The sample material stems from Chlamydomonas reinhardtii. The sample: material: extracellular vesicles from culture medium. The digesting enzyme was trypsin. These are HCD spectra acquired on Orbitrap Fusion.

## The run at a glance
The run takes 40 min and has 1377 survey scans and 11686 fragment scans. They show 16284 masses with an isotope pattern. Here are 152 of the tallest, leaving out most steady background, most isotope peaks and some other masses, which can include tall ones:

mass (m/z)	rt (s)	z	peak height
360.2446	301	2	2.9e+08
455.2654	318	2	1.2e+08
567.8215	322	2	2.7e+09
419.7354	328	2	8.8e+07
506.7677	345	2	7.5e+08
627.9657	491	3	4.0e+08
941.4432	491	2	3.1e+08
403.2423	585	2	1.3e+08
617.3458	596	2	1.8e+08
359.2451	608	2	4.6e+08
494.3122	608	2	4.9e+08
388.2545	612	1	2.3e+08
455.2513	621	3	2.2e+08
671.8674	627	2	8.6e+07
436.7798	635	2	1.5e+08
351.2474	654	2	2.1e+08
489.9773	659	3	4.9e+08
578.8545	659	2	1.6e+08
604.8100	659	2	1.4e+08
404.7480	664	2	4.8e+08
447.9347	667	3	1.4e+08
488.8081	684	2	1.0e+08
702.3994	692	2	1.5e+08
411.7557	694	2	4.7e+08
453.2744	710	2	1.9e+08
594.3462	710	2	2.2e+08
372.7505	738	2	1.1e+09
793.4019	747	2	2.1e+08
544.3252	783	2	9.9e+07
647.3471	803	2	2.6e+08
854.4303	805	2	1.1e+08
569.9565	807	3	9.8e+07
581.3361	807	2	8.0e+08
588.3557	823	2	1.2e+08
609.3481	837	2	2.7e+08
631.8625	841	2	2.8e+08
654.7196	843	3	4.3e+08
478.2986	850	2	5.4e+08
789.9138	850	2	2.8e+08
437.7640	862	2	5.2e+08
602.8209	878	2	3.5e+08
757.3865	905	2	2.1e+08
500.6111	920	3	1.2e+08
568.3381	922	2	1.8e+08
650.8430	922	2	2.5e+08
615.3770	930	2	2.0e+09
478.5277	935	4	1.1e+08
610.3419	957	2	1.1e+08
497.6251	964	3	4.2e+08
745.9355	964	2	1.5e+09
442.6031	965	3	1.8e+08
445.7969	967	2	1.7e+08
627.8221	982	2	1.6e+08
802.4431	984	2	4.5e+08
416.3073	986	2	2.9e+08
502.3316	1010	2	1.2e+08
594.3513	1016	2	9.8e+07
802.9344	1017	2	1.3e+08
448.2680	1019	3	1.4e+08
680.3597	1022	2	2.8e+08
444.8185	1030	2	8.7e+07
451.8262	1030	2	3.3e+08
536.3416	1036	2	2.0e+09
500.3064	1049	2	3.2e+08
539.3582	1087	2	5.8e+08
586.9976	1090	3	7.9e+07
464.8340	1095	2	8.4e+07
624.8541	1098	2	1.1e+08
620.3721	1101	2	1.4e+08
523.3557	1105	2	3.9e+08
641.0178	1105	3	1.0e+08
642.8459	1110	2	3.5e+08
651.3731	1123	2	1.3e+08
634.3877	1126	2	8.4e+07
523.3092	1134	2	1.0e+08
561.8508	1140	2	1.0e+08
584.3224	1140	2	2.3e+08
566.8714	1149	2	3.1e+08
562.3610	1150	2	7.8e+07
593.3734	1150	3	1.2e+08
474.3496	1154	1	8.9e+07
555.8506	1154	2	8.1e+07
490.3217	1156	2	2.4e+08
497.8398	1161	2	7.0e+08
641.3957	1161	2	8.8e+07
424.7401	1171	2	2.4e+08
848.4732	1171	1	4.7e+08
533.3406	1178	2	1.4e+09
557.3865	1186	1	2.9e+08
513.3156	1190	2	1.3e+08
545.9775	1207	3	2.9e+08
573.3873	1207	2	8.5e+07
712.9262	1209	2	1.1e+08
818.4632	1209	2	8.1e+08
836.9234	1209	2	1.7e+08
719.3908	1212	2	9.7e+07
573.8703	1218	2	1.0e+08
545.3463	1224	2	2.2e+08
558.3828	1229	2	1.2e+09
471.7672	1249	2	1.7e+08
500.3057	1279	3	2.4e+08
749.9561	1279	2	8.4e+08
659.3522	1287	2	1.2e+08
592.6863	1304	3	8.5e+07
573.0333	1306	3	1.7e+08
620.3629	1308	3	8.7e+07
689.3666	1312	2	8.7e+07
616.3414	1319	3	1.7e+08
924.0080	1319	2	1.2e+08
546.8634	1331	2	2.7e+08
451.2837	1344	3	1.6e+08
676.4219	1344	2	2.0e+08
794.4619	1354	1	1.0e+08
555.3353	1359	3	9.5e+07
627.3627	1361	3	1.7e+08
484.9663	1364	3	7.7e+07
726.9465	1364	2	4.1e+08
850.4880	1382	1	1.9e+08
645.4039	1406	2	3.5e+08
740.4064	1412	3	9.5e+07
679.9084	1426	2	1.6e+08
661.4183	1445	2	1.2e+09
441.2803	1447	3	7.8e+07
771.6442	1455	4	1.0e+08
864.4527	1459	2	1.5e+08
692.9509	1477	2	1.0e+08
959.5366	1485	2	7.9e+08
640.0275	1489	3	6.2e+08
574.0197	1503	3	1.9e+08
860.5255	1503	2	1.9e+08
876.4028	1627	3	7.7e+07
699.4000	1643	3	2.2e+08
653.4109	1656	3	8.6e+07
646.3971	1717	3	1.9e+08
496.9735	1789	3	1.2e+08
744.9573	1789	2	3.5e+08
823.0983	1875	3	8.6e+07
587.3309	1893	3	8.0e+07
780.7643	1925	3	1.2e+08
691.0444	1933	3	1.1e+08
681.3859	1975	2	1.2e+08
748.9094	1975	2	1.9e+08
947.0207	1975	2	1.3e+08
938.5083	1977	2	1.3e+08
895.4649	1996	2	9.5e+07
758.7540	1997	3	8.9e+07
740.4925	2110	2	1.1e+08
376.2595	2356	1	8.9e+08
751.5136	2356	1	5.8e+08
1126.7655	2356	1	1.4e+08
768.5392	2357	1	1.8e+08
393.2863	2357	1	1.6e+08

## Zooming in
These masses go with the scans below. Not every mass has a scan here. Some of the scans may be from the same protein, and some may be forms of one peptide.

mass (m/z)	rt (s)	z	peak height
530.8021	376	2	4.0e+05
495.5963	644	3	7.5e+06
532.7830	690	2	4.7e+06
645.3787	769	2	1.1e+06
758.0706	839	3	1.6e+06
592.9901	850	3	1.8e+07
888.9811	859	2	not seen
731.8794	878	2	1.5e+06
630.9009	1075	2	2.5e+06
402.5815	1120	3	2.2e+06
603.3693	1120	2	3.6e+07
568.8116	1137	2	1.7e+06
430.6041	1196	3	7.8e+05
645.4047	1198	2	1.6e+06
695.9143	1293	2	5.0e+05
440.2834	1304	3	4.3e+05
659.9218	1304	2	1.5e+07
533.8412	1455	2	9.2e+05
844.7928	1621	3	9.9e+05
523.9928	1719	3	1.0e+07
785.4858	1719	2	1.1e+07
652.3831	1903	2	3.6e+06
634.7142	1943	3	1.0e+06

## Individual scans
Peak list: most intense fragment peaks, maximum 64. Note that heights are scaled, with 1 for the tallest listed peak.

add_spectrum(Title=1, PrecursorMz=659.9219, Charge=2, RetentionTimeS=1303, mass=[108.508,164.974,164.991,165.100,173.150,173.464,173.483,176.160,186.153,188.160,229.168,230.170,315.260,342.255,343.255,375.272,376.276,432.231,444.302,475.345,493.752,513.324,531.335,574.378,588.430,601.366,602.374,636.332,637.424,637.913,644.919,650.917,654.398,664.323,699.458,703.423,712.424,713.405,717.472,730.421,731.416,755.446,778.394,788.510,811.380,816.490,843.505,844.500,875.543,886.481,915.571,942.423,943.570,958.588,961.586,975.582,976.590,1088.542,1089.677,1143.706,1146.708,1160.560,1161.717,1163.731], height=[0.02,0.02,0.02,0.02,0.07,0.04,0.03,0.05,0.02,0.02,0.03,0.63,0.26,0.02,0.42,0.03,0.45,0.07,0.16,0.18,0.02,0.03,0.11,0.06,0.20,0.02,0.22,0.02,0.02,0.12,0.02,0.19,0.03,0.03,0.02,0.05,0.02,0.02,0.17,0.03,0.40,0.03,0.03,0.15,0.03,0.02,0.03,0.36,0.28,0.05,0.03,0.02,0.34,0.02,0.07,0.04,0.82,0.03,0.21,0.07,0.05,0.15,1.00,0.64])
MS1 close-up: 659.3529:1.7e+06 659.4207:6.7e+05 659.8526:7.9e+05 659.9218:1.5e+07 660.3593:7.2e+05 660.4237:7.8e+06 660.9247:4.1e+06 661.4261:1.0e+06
Suggested sequence: [TMT6plex]-ITSAELVK[TMT6plex]
Confidence: 99%
Identified fragments:
* 230.17 = intact tag
* 315.26 = a1
* 343.26 = b1
* 376.28 = y1
* 444.30 = b2
* 475.35 = y2
* 513.32 = b3-H2O
* 531.34 = b3
* 574.38 = a4
* 588.43 = y3
* 602.37 = b4
* 650.92 = precursor-H2O²⁺
* 699.46 = y4-H2O
* 703.42 = a5
* 713.41 = b5-H2O
* 717.47 = y4
* 731.42 = b5
* 788.51 = y5
* 844.50 = b6
* 875.54 = y6
* 915.57 = a7
* 943.57 = b7
* 958.59 = y7-H2O
* 976.59 = y7

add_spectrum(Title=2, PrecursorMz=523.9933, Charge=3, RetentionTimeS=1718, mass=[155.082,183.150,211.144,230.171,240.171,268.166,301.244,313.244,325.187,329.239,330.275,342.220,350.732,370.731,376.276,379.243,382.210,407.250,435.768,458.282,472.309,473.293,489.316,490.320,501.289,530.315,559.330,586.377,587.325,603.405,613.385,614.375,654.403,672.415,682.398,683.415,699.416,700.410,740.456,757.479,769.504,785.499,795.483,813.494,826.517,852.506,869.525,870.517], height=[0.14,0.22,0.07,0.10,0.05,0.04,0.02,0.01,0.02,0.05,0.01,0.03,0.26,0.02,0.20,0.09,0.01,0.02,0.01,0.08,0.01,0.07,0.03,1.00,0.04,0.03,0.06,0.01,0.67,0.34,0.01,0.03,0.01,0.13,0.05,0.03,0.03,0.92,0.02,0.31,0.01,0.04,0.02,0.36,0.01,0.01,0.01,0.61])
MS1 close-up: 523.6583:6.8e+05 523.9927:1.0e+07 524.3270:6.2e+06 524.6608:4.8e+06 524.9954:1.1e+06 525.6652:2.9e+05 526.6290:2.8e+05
Suggested sequence: [TMT6plex]-VEEILGPINK[TMT6plex]
Confidence: 99%
Identified fragments:
* 155.08 = internal GP
* 183.15 = internal PI-CO
* 211.14 = internal PI
* 230.17 = intact tag
* 268.17 = internal LGP
* 301.24 = a1
* 325.19 = internal PIN
* 329.24 = b1
* 342.22 = y4-NH3²⁺
* 350.73 = y4²⁺
* 370.73 = y5-NH3²⁺
* 376.28 = y1
* 379.24 = y5²⁺
* 382.21 = internal GPIN
* 458.28 = b2
* 472.31 = y2-H2O
* 473.29 = y2-NH3
* 490.32 = y2
* 559.33 = a3
* 586.38 = y3-NH3
* 587.33 = b3
* 603.41 = y3
* 672.42 = a4
* 682.40 = b4-H2O
* 700.41 = b4
* 740.46 = y5-NH3
* 757.48 = y5
* 785.50 = a5
* 795.48 = b5-H2O
* 813.49 = b5
* 852.51 = b6-H2O
* 870.52 = b6

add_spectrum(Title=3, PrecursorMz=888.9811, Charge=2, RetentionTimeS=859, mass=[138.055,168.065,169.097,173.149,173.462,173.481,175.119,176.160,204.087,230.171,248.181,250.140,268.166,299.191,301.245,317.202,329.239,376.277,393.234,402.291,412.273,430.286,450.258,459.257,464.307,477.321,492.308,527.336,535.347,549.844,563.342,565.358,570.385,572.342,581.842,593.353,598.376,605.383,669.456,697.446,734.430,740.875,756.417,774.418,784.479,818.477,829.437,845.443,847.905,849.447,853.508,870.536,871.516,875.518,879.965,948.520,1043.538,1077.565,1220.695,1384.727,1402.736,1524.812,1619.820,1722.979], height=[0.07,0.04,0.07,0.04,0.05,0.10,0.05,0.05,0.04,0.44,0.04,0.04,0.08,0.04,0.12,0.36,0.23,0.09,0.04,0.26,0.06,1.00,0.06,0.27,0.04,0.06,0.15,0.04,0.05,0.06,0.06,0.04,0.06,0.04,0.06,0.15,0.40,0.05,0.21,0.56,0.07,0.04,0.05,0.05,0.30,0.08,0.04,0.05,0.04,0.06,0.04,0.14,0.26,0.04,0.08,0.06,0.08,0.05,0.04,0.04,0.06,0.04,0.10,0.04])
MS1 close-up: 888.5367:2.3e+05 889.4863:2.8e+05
Suggested sequence: [TMT6plex]-YGLHEVDEGATK[TMT6plex]
Confidence: 90%
Identified fragments:
* 230.17 = intact tag
* 376.28 = y1
* 393.23 = b1
* 450.26 = b2
* 477.32 = y2
* 535.35 = a3
* 563.34 = b3
* 605.38 = y4
* 734.43 = y5
* 829.44 = b5
* 849.45 = y6
* 948.52 = y7
* 1043.54 = b7
* 1077.57 = y8
* 1384.73 = y11

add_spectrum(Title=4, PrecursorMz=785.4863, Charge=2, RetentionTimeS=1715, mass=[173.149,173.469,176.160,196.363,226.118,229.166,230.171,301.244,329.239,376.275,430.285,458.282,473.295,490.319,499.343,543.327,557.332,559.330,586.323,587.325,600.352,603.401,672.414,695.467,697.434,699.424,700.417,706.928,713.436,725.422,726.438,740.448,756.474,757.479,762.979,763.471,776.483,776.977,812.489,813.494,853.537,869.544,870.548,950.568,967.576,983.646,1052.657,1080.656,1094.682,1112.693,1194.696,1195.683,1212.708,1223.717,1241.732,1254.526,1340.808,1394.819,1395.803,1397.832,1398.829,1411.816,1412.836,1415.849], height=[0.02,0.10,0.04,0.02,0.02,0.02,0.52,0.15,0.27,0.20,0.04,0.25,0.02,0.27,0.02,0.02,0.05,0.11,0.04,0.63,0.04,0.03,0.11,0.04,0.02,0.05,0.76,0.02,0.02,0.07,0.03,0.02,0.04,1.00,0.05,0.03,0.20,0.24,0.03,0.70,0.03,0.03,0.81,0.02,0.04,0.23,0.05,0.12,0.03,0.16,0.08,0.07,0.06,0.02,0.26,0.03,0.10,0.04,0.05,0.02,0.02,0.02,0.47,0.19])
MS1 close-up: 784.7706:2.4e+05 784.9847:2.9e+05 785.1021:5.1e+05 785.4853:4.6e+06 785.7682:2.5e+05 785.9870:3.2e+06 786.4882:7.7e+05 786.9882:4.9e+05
Same neutral mass as scan 2, in a different charge state and at about the same time. Shared peaks include scan 2's b1, b2, b3, b5, y1, y2, y3 and y5.
Suggested sequence: [TMT6plex]-VEEILGPINK[TMT6plex]
Confidence: 98%
Identified fragments:
* 230.17 = intact tag
* 301.24 = a1
* 329.24 = b1
* 376.28 = y1
* 430.29 = a2
* 458.28 = b2
* 473.30 = y2-NH3
* 490.32 = y2
* 559.33 = a3
* 587.33 = b3
* 603.40 = y3
* 740.45 = y5-NH3
* 757.48 = y5
* 776.48 = precursor-H2O²⁺
* 776.98 = precursor-NH3²⁺
* 813.49 = b5
* 853.54 = y6-NH3
* 967.58 = b7
* 983.65 = y7
* 1052.66 = a8
* 1080.66 = b8
* 1094.68 = y8-H2O
* 1112.69 = y8
* 1194.70 = b9
* 1223.72 = y9-H2O
* 1241.73 = y9

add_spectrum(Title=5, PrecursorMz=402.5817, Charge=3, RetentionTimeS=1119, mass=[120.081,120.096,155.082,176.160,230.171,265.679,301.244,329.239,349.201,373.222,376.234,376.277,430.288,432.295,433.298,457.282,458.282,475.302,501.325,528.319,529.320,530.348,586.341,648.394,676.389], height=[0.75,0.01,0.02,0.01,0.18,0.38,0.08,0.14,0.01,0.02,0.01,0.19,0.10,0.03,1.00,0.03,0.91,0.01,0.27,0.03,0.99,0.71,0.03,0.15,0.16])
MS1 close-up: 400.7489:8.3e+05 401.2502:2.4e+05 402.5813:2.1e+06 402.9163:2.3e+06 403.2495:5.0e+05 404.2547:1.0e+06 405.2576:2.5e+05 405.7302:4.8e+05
Suggested sequence: [TMT6plex]-VEAFPGK[TMT6plex]
Confidence: 95%
Identified fragments:
* 120.08 = imm F
* 155.08 = internal PG
* 230.17 = intact tag
* 265.68 = y3²⁺
* 301.24 = a1
* 329.24 = b1
* 376.28 = y1
* 430.29 = a2
* 433.30 = y2
* 458.28 = b2
* 501.33 = a3
* 529.32 = b3
* 530.35 = y3
* 648.39 = a4
* 676.39 = b4

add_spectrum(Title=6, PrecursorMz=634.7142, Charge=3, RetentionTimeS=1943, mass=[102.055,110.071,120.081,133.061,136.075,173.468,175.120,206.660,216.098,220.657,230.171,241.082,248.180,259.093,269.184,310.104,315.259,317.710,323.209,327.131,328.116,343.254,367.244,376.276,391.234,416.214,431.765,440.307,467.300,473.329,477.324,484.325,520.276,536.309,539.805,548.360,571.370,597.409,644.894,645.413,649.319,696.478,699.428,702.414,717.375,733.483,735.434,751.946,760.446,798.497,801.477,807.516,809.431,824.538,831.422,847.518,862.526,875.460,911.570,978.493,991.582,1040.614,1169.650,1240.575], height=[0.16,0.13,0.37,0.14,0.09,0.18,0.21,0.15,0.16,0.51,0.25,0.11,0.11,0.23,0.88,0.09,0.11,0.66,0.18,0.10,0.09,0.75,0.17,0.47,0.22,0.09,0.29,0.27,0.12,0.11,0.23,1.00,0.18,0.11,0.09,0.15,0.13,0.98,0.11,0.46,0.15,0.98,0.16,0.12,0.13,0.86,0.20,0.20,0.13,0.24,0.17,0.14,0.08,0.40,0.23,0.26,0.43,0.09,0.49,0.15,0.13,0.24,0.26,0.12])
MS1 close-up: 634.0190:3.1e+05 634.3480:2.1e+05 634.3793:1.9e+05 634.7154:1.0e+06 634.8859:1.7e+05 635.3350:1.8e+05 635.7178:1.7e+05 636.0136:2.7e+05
Suggested sequence: [TMT6plex]-LPPPVEESQVLPVLR
Confidence: 99%
Identified fragments:
* 102.06 = imm E
* 175.12 = y1
* 216.10 = internal SQ
* 230.17 = intact tag
* 241.08 = internal EE-H2O
* 259.09 = internal EE
* 315.26 = a1
* 343.25 = b1
* 391.23 = internal PPPV
* 440.31 = b2
* 467.30 = y4-NH3
* 484.33 = y4
* 520.28 = internal PPPVE
* 597.41 = y5
* 649.32 = internal PPPVEE
* 696.48 = y6
* 733.48 = b5
* 807.52 = y7-NH3
* 824.54 = y7
* 862.53 = b6
* 911.57 = y8
* 1040.61 = y9
* 1169.65 = y10

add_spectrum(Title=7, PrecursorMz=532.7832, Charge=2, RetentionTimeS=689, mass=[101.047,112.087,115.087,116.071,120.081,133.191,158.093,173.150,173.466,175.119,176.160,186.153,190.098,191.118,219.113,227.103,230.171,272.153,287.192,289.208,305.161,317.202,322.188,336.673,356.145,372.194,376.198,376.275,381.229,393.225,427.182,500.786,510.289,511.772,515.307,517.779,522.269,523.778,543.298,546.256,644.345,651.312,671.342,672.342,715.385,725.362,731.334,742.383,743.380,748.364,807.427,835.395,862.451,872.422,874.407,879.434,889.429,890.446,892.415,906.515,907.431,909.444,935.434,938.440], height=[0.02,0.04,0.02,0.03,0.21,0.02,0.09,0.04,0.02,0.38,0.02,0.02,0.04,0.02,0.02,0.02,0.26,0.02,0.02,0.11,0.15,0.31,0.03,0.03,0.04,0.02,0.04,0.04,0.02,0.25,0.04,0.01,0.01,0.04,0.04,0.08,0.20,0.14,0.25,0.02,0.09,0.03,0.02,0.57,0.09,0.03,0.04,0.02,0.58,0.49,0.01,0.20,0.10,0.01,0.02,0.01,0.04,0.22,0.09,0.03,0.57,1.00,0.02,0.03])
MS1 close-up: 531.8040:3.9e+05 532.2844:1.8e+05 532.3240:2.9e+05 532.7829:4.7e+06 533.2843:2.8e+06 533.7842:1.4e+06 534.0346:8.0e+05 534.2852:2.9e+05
Suggested sequence: [TMT6plex]-SPEEAFR
Confidence: 99%
Identified fragments:
* 112.09 = imm R-NH3
* 120.08 = imm F
* 158.09 = y1-NH3
* 175.12 = y1
* 191.12 = internal AF-CO
* 219.11 = internal AF
* 227.10 = internal PE
* 230.17 = intact tag
* 289.21 = a1
* 305.16 = y2-NH3
* 317.20 = b1
* 322.19 = y2
* 356.15 = internal PEE
* 376.20 = y3-NH3
* 393.23 = y3
* 427.18 = internal PEEA
* 515.31 = a3
* 522.27 = y4
* 523.78 = precursor-H2O²⁺
* 543.30 = b3
* 644.35 = a4
* 651.31 = y5
* 672.34 = b4
* 715.39 = a5
* 725.36 = b5-H2O
* 731.33 = y6-NH3
* 743.38 = b5
* 748.36 = y6
* 862.45 = a6
* 890.45 = b6

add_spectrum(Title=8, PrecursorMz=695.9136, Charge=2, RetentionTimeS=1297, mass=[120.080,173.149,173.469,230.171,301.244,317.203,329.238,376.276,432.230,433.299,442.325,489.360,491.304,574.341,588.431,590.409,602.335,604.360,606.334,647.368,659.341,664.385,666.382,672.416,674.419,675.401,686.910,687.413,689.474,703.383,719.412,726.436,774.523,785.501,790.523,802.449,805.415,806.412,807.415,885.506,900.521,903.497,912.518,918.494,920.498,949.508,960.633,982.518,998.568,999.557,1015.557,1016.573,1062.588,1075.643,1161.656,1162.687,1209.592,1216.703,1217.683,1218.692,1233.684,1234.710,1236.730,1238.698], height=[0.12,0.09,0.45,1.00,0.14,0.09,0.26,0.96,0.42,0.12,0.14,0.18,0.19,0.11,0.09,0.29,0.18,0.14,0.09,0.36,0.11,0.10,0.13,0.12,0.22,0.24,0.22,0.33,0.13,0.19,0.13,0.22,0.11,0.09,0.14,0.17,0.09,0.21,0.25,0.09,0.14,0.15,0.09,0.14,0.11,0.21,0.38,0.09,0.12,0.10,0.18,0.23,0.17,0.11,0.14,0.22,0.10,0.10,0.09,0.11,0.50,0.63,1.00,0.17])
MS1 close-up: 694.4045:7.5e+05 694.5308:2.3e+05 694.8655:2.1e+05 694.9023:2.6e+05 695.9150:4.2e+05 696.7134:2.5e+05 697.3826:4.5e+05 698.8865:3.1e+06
Suggested sequence: [TMT6plex]-VITEIDDK[TMT6plex]
Confidence: 99%
Identified fragments:
* 230.17 = intact tag
* 301.24 = a1
* 329.24 = b1
* 376.28 = y1
* 442.33 = b2
* 491.30 = y2
* 606.33 = y3
* 672.42 = b4
* 686.91 = precursor-H2O²⁺
* 687.41 = precursor-NH3²⁺
* 719.41 = y4
* 785.50 = b5
* 900.52 = b6
* 949.51 = y6
* 1015.56 = b7
* 1062.59 = y7

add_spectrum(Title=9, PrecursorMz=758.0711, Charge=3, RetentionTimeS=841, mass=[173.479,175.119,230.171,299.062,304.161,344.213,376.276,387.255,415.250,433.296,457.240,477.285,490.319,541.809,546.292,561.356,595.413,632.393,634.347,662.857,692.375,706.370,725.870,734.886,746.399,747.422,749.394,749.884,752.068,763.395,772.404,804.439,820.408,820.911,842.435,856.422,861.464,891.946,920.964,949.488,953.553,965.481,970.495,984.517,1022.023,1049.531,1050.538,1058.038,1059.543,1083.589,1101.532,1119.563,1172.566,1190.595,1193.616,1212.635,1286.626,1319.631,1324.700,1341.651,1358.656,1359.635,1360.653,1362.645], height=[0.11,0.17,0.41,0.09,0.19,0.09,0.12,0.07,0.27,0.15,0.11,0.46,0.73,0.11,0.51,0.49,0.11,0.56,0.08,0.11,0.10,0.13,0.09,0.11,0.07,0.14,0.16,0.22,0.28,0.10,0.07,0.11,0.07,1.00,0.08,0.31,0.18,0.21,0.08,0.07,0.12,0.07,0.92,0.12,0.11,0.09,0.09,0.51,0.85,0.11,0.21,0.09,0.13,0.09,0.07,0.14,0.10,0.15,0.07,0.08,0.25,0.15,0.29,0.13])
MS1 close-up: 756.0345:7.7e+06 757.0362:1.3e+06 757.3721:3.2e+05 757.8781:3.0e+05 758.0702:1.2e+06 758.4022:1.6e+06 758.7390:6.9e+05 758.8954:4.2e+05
Suggested sequence: [TMT6plex]-LIRPEDEAGGGSGGDAAGGK[TMT6plex]
Confidence: 99%
Identified fragments:
* 230.17 = intact tag
* 376.28 = y1
* 433.30 = y2
* 477.29 = b6²⁺
* 490.32 = y3
* 541.81 = b7²⁺
* 561.36 = y4
* 595.41 = b3-NH3
* 632.39 = y5
* 634.35 = b10²⁺
* 662.86 = b11²⁺
* 706.37 = b12²⁺
* 725.87 = b13-H2O²⁺
* 734.89 = b13²⁺
* 747.42 = y6
* 752.07 = precursor-H2O³⁺
* 763.40 = b14²⁺
* 804.44 = y7
* 820.91 = b15²⁺
* 856.42 = b16²⁺
* 861.46 = y8
* 891.95 = b17²⁺
* 953.55 = b6
* 965.48 = y19²⁺
* 1119.56 = y12
* 1190.60 = y13
* 1319.63 = y14
* 1324.70 = b11
Probable second peptide in the scan: [TMT6plex]-NAMPGAAAAVEER/2 at m/z 758.40, with y1 175.12, y2 304.16, b2 415.25, b3 546.29, b7 842.44, y10 970.50, b9 984.52, b10 1083.59, y11 1101.53, y12 1172.57

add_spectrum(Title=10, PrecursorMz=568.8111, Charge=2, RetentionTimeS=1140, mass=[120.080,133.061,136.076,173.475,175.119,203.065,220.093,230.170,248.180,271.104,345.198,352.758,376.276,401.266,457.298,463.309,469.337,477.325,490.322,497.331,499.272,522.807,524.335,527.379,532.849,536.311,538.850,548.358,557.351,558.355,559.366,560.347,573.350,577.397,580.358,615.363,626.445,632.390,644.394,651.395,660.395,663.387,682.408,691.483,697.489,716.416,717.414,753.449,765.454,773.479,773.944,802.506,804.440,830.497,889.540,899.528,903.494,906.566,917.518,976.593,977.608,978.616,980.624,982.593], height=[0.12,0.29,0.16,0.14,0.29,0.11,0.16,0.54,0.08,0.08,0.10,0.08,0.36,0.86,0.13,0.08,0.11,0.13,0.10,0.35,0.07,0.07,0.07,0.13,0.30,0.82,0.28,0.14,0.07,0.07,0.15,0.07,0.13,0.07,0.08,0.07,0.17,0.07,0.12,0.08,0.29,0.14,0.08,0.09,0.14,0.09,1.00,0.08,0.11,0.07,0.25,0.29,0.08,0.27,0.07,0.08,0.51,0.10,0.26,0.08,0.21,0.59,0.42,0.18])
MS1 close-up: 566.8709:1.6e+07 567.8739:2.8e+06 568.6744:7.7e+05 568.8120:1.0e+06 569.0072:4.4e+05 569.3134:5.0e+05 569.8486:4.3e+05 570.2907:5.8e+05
Suggested sequence: [TMT6plex]-GPIYGISSN
Confidence: 90%
Identified fragments:
* 133.06 = y1
* 136.08 = imm Y
* 203.07 = y2-NH3
* 220.09 = y2
* 230.17 = intact tag
* 469.34 = a3
* 497.33 = b3
* 660.40 = b4
* 717.41 = b5
* 802.51 = a6
* 830.50 = b6
* 899.53 = b7-H2O

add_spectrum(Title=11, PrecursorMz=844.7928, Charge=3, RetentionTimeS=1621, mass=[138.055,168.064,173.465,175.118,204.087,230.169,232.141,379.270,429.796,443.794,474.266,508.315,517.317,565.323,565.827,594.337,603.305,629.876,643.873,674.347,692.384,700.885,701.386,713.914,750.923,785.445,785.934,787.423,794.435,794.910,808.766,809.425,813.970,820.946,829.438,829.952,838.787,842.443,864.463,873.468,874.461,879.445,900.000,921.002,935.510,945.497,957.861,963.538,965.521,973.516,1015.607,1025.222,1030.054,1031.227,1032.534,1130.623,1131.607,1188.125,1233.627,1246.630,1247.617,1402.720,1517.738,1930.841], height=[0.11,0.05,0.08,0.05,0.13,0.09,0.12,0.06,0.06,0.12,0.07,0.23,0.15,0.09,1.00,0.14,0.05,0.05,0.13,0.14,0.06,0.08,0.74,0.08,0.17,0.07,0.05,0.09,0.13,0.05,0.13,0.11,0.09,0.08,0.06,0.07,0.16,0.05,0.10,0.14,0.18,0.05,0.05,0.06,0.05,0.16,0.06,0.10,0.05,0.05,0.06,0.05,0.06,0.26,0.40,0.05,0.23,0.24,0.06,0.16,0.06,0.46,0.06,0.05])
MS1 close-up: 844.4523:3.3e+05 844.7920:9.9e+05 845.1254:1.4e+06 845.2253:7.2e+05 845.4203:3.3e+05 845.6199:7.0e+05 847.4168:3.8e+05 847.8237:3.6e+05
Suggested sequence: [TMT6plex]-K[TMT6plex]VAEEN[Deamidated]GVDVSASIAELEGR
Confidence: 99%
Identified fragments:
* 175.12 = y1
* 230.17 = intact tag
* 232.14 = y2
* 379.27 = b3²⁺
* 443.79 = b4²⁺
* 474.27 = y4
* 508.32 = b5²⁺
* 565.83 = b6²⁺
* 594.34 = b7²⁺
* 603.31 = y5
* 643.87 = b8²⁺
* 674.35 = y6
* 692.38 = b9-H2O²⁺
* 701.39 = b9²⁺
* 750.92 = b10²⁺
* 785.93 = b11-NH3²⁺
* 787.42 = y7
* 794.44 = b11²⁺
* 820.95 = b12-H2O²⁺
* 829.95 = b12²⁺
* 838.79 = precursor-H2O³⁺
* 864.46 = b13-H2O²⁺
* 873.47 = b13²⁺
* 874.46 = y8
* 921.00 = b14-H2O²⁺
* 945.50 = y9
* 965.52 = b15²⁺
* 1015.61 = b5
* 1030.05 = b16²⁺
* 1032.53 = y10
* 1131.61 = y11
* 1246.63 = y12
* 1402.72 = y14
* 1517.74 = y15

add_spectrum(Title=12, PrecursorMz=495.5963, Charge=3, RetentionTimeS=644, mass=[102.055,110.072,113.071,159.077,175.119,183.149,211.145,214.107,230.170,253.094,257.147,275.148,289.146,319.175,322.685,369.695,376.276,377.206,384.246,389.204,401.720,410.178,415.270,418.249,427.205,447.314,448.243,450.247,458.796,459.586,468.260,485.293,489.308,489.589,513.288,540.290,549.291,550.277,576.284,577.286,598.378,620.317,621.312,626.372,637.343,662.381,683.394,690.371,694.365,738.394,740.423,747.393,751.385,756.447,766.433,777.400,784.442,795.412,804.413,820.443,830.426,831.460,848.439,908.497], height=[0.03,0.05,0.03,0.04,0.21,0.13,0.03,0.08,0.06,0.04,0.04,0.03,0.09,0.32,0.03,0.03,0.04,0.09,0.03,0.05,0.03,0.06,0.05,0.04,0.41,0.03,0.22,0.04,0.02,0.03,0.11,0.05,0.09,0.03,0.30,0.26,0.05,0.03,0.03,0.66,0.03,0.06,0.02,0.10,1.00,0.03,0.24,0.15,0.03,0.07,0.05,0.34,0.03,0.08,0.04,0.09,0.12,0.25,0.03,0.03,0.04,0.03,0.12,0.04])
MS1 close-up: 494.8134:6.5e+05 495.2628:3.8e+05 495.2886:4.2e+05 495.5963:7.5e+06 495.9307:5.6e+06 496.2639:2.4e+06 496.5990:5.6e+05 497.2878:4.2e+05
Suggested sequence: [TMT6plex]-M[Oxidation]AEIGTPIHDR
Confidence: 99%
Identified fragments:
* 102.06 = imm E
* 110.07 = imm H
* 159.08 = internal GT
* 175.12 = y1
* 183.15 = internal PI-CO
* 211.15 = internal PI
* 214.11 = y3²⁺
* 230.17 = intact tag
* 253.09 = internal HD
* 319.18 = y5²⁺
* 369.70 = y6²⁺
* 377.21 = b1
* 384.25 = b2-CH4SO
* 389.20 = y7-H2O²⁺
* 410.18 = y3-NH3
* 427.21 = y3
* 448.24 = b2
* 489.59 = precursor-H2O³⁺
* 513.29 = b3-CH4SO
* 540.29 = y4
* 549.29 = a3
* 577.29 = b3
* 620.32 = y5-NH3
* 626.37 = b4-CH4SO
* 637.34 = y5
* 683.39 = b5-CH4SO
* 690.37 = b4
* 738.39 = y6
* 747.39 = b5
* 777.40 = y7-H2O
* 784.44 = b6-CH4SO
* 795.41 = y7
* 820.44 = a6
* 830.43 = b6-H2O
* 848.44 = b6
* 908.50 = y8

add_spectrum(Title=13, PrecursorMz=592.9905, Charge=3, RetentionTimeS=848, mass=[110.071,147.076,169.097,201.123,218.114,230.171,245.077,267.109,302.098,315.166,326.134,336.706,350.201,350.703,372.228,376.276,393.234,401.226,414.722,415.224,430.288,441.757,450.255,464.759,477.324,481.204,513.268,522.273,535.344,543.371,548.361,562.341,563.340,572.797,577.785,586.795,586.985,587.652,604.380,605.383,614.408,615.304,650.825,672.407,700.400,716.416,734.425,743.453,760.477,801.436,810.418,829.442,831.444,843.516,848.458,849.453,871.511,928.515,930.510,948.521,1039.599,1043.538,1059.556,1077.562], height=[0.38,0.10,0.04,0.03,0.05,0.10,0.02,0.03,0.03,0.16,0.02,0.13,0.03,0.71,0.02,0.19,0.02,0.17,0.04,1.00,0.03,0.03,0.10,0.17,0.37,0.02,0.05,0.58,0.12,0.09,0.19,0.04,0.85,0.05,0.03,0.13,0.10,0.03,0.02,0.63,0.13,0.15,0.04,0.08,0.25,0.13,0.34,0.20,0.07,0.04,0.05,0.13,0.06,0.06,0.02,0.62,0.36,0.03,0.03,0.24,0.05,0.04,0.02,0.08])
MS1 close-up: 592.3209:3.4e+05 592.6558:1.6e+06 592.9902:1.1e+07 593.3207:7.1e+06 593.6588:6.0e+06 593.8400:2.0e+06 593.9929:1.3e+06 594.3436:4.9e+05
Same neutral mass as scan 3, in a different charge state and at about the same time. The peaks in common include scan 3's b7, y1, y2, y4, y5, y6, y7 and y8.
Suggested sequence: [TMT6plex]-YGLHEVDEGATK[TMT6plex]
Confidence: 99%
Identified fragments:
* 110.07 = imm H
* 230.17 = intact tag
* 245.08 = internal DE
* 267.11 = internal HE
* 302.10 = internal DEG
* 350.70 = b4²⁺
* 376.28 = y1
* 393.23 = b1
* 415.22 = b5²⁺
* 450.26 = b2
* 464.76 = b6²⁺
* 477.32 = y2
* 481.20 = internal HEVD
* 513.27 = b7-H2O²⁺
* 522.27 = b7²⁺
* 535.34 = a3
* 548.36 = y3
* 563.34 = b3
* 577.79 = b8-H2O²⁺
* 586.80 = b8²⁺
* 586.99 = precursor-H2O³⁺
* 605.38 = y4
* 615.30 = b9²⁺
* 650.83 = b10²⁺
* 672.41 = a4
* 700.40 = b4
* 716.42 = y5-H2O
* 734.43 = y5
* 829.44 = b5
* 831.44 = y6-H2O
* 849.45 = y6
* 928.52 = b6
* 930.51 = y7-H2O
* 948.52 = y7
* 1043.54 = b7
* 1059.56 = y8-H2O
* 1077.56 = y8

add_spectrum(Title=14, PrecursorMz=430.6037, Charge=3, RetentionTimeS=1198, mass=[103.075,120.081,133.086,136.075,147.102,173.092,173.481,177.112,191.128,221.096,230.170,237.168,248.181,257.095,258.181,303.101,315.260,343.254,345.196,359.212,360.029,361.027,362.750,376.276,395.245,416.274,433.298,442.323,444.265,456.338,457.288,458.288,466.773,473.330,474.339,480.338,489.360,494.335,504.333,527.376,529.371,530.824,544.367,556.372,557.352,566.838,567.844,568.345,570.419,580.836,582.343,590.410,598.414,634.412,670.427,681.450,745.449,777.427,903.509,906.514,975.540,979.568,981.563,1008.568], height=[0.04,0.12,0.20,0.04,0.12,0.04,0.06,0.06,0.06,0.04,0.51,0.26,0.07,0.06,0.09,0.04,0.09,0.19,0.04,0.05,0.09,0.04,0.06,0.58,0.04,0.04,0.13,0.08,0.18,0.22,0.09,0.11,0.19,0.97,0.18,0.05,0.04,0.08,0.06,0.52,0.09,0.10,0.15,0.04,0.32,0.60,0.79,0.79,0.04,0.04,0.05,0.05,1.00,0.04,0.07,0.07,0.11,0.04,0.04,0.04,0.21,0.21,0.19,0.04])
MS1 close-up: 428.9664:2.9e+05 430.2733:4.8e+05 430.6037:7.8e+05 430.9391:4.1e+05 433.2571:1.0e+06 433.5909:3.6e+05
Suggested sequence: [TMT6plex]-LLAAM[Oxidation]APK[TMT6plex] with an M+1 precursor
Confidence: 90%
Identified fragments:
* 230.17 = intact tag
* 237.17 = y2²⁺
* 315.26 = a1
* 343.25 = b1
* 376.28 = y1
* 456.34 = b2
* 473.33 = y2
* 527.38 = b3
* 544.37 = y3
* 570.42 = a4
* 598.41 = b4
* 681.45 = b5-CH4SO
* 745.45 = b5

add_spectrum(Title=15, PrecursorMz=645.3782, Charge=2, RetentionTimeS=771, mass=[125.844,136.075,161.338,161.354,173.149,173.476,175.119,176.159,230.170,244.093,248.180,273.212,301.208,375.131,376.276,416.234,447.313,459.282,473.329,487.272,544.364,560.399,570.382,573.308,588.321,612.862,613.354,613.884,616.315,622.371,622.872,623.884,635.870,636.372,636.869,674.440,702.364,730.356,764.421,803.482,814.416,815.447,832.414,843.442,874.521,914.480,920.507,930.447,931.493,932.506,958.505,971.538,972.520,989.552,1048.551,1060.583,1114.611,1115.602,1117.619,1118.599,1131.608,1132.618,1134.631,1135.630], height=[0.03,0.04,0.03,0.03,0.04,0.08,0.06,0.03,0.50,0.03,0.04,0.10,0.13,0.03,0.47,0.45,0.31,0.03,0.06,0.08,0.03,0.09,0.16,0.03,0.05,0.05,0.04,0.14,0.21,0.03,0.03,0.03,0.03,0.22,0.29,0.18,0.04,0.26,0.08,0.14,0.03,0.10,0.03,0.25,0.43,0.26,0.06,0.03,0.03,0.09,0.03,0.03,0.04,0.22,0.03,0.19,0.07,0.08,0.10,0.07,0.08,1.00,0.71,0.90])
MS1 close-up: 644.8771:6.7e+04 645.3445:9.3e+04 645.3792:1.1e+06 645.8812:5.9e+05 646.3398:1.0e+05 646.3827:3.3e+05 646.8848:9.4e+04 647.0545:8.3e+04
Suggested sequence: [TMT6plex]-ADAENLAK[TMT6plex]
Confidence: 99%
Identified fragments:
* 230.17 = intact tag
* 244.09 = internal EN
* 273.21 = a1
* 301.21 = b1
* 376.28 = y1
* 416.23 = b2
* 447.31 = y2
* 459.28 = a3
* 487.27 = b3
* 560.40 = y3
* 588.32 = a4
* 616.32 = b4
* 636.37 = precursor-H2O²⁺
* 636.87 = precursor-NH3²⁺
* 674.44 = y4
* 702.36 = a5
* 730.36 = b5
* 803.48 = y5
* 815.45 = a6
* 843.44 = b6
* 874.52 = y6
* 914.48 = b7
* 971.54 = y7-H2O
* 972.52 = y7-NH3
* 989.55 = y7

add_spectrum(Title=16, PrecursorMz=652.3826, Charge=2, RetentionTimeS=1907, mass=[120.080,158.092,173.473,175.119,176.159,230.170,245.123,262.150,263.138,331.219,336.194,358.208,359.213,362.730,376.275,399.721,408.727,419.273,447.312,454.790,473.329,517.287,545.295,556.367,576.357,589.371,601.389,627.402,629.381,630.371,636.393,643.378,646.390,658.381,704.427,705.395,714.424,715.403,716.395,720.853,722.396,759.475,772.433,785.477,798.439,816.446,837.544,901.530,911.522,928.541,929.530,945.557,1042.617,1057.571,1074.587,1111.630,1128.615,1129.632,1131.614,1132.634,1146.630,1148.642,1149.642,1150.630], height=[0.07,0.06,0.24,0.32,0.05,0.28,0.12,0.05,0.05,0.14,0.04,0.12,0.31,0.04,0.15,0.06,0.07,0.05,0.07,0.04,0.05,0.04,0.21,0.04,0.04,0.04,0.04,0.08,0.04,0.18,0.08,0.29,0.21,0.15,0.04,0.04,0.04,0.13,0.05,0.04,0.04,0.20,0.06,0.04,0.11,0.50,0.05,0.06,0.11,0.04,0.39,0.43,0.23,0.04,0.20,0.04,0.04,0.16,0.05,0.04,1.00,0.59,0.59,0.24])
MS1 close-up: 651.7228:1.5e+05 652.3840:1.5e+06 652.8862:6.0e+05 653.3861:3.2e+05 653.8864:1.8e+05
Suggested sequence: [TMT6plex]-EWLGTILSR
Confidence: 99%
Identified fragments:
* 158.09 = y1-NH3
* 175.12 = y1
* 230.17 = intact tag
* 245.12 = y2-NH3
* 262.15 = y2
* 331.22 = a1
* 358.21 = y3-NH3
* 359.21 = b1
* 545.30 = b2
* 589.37 = y5
* 643.38 = precursor-H2O²⁺
* 646.39 = y6
* 658.38 = b3
* 715.40 = b4
* 759.48 = y7
* 798.44 = b5-H2O
* 816.45 = b5
* 911.52 = b6-H2O
* 928.54 = y8-NH3
* 929.53 = b6
* 945.56 = y8
* 1042.62 = b7
* 1111.63 = b8-H2O
* 1129.63 = b8

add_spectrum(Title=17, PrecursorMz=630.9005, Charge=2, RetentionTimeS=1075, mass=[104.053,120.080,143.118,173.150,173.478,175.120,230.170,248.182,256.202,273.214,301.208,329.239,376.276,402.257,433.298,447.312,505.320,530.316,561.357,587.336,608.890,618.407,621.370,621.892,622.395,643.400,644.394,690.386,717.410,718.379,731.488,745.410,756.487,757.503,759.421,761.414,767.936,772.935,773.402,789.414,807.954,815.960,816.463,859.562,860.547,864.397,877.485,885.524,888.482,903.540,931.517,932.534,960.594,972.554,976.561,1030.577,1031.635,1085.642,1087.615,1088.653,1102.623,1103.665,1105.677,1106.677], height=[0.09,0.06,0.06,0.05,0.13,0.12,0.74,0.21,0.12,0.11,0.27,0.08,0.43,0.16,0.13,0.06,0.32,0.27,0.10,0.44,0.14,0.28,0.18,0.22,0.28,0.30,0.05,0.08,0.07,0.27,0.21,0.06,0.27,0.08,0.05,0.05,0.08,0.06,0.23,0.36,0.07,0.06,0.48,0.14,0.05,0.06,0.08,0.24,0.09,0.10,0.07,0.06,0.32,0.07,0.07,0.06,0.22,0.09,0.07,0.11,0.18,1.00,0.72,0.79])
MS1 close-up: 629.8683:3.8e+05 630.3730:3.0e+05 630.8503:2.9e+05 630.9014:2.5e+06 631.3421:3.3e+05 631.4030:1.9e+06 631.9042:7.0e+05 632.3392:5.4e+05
Suggested sequence: [TMT6plex]-ATQLIEK[TMT6plex]
Confidence: 99%
Identified fragments:
* 230.17 = intact tag
* 273.21 = a1
* 301.21 = b1
* 376.28 = y1
* 402.26 = b2
* 505.32 = y2
* 530.32 = b3
* 618.41 = y3
* 621.89 = precursor-H2O²⁺
* 622.40 = precursor-NH3²⁺
* 643.40 = b4
* 731.49 = y4
* 756.49 = b5
* 885.52 = b6
* 960.59 = y6

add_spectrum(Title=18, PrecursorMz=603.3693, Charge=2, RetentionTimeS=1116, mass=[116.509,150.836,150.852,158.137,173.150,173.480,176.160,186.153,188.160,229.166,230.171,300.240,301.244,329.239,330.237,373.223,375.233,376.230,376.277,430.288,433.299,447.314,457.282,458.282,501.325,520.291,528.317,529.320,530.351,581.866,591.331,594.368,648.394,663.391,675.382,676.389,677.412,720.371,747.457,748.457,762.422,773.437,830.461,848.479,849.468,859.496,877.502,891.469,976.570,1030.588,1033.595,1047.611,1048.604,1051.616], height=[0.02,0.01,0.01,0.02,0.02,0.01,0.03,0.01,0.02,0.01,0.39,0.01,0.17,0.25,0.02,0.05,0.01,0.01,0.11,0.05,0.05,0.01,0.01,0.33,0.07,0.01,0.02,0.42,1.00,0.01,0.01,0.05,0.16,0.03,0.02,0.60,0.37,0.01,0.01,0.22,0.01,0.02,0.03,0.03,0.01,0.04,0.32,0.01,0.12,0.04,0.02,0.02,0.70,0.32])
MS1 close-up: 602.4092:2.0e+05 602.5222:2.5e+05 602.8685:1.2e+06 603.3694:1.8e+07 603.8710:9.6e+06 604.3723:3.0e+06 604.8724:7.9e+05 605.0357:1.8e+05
Same neutral mass as scan 5, in a different charge state and at about the same time. The peaks in common include that scan's b1, b2, b3, b4, y1, y2 and y3.
Suggested sequence: [TMT6plex]-VEAFPGK[TMT6plex]
Confidence: 99%
Identified fragments:
* 230.17 = intact tag
* 301.24 = a1
* 329.24 = b1
* 376.28 = y1
* 430.29 = a2
* 433.30 = y2
* 458.28 = b2
* 501.33 = a3
* 529.32 = b3
* 530.35 = y3
* 594.37 = precursor-H2O²⁺
* 648.39 = a4
* 676.39 = b4
* 748.46 = y5
* 773.44 = b5
* 830.46 = b6
* 859.50 = y6-H2O
* 877.50 = y6

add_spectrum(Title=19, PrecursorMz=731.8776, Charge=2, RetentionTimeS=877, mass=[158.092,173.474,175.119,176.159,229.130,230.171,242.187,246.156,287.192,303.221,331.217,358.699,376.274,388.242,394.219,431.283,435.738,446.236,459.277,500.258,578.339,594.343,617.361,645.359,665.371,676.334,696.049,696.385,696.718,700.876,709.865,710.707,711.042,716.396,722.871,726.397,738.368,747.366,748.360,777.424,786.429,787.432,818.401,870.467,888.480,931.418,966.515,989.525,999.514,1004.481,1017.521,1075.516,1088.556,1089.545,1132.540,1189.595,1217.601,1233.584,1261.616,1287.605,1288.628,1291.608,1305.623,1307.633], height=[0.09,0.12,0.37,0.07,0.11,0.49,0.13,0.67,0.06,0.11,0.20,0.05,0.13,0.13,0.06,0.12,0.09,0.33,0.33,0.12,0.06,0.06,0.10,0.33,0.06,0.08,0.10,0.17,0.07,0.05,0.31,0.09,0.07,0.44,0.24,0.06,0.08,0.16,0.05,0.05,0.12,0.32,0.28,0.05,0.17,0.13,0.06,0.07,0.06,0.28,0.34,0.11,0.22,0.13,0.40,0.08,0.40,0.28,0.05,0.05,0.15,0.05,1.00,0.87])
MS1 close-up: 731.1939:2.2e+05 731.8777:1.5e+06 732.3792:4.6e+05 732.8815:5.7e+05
Suggested sequence: [TMT6plex]-TGAWAATEAEAR
Confidence: 99%
Identified fragments:
* 158.09 = y1-NH3
* 175.12 = y1
* 229.13 = y2-NH3
* 230.17 = intact tag
* 246.16 = y2
* 303.22 = a1
* 331.22 = b1
* 388.24 = b2
* 431.28 = a3
* 446.24 = y4
* 459.28 = b3
* 617.36 = a4
* 645.36 = b4
* 676.33 = y6
* 716.40 = b5
* 722.87 = precursor-H2O²⁺
* 747.37 = y7
* 787.43 = b6
* 818.40 = y8
* 870.47 = b7-H2O
* 888.48 = b7
* 989.53 = a8
* 999.51 = b8-H2O
* 1004.48 = y9
* 1017.52 = b8
* 1075.52 = y10
* 1088.56 = b9
* 1132.54 = y11
* 1217.60 = b10
* 1288.63 = b11

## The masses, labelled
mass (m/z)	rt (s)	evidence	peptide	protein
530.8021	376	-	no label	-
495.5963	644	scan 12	[TMT6plex]-M[Oxidation]AEIGTPIHDR	Uncharacterized protein (A8IYA1)
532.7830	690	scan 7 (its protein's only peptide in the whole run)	[TMT6plex]-SPEEAFR	Uncharacterized protein (A8ITN7) (rests on one peptide)
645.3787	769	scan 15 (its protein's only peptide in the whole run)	[TMT6plex]-ADAENLAK[TMT6plex]	phenylalanine--tRNA ligase (A8J168) (rests on one peptide)
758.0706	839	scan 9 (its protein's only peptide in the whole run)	[TMT6plex]-LIRPEDEAGGGSGGDAAGGK[TMT6plex]	Uncharacterized protein (A0A2K3D0I3) (rests on one peptide)
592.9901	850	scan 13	[TMT6plex]-YGLHEVDEGATK[TMT6plex]	Uncharacterized protein (A8IYA1)
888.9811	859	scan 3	[TMT6plex]-YGLHEVDEGATK[TMT6plex]	Uncharacterized protein (A8IYA1)
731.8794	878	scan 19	[TMT6plex]-TGAWAATEAEAR	acetyl-CoA carboxytransferase (A8J646)
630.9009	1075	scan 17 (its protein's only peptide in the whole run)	[TMT6plex]-ATQLIEK[TMT6plex]	PCI domain-containing protein (A0A2K3CYU3) (rests on one peptide)
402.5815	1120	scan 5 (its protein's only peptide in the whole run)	[TMT6plex]-VEAFPGK[TMT6plex]	GH16 domain-containing protein (A0A2K3E3A1) (rests on one peptide)
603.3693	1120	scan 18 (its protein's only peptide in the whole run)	[TMT6plex]-VEAFPGK[TMT6plex]	GH16 domain-containing protein (A0A2K3E3A1) (rests on one peptide)
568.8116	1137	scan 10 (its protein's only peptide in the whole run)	[TMT6plex]-GPIYGISSN	Core Histone H2A/H2B/H3 domain-containing protein (A8J8Q1) (rests on one peptide)
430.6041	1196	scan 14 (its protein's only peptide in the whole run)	[TMT6plex]-LLAAM[Oxidation]APK[TMT6plex] with an M+1 precursor	Serine aminopeptidase S33 domain-containing protein (A0A2K3DE38) (rests on one peptide)
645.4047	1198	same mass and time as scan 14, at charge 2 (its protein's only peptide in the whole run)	[TMT6plex]-LLAAM[Oxidation]APK[TMT6plex] with an M+1 precursor	Serine aminopeptidase S33 domain-containing protein (A0A2K3DE38) (rests on one peptide)
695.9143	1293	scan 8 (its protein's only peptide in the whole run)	[TMT6plex]-VITEIDDK[TMT6plex]	Uncharacterized protein (A0A2K3DAS4) (rests on one peptide)
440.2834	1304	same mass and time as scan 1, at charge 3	[TMT6plex]-ITSAELVK[TMT6plex]	acetyl-CoA carboxytransferase (A8J646)
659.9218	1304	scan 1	[TMT6plex]-ITSAELVK[TMT6plex]	acetyl-CoA carboxytransferase (A8J646)
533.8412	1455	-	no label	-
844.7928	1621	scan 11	[TMT6plex]-K[TMT6plex]VAEEN[Deamidated]GVDVSASIAELEGR	acetyl-CoA carboxytransferase (A8J646)
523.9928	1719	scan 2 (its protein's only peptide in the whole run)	[TMT6plex]-VEEILGPINK[TMT6plex]	H/ACA ribonucleoprotein complex subunit (A0A2K3CZF8) (rests on one peptide)
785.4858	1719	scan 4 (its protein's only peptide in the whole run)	[TMT6plex]-VEEILGPINK[TMT6plex]	H/ACA ribonucleoprotein complex subunit (A0A2K3CZF8) (rests on one peptide)
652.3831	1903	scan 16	[TMT6plex]-EWLGTILSR	acetyl-CoA carboxytransferase (A8J646)
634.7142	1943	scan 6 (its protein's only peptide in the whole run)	[TMT6plex]-LPPPVEESQVLPVLR	Acetolactate synthase (O22547) (rests on one peptide)

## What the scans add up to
- Scans 1, 11, 16 and 19: 4 peptides of acetyl-CoA carboxytransferase (CHLRE_12g519100v5, A8J646). These scans cover residues 51-59, 91-110, 317-324 and 410-421 of its 498 residues.
- Scans 3, 12 and 13: 2 peptides of Uncharacterized protein (CHLRE_12g546600v5, A8IYA1). These scans cover residues 139-150 and 339-349 of its 363 residues.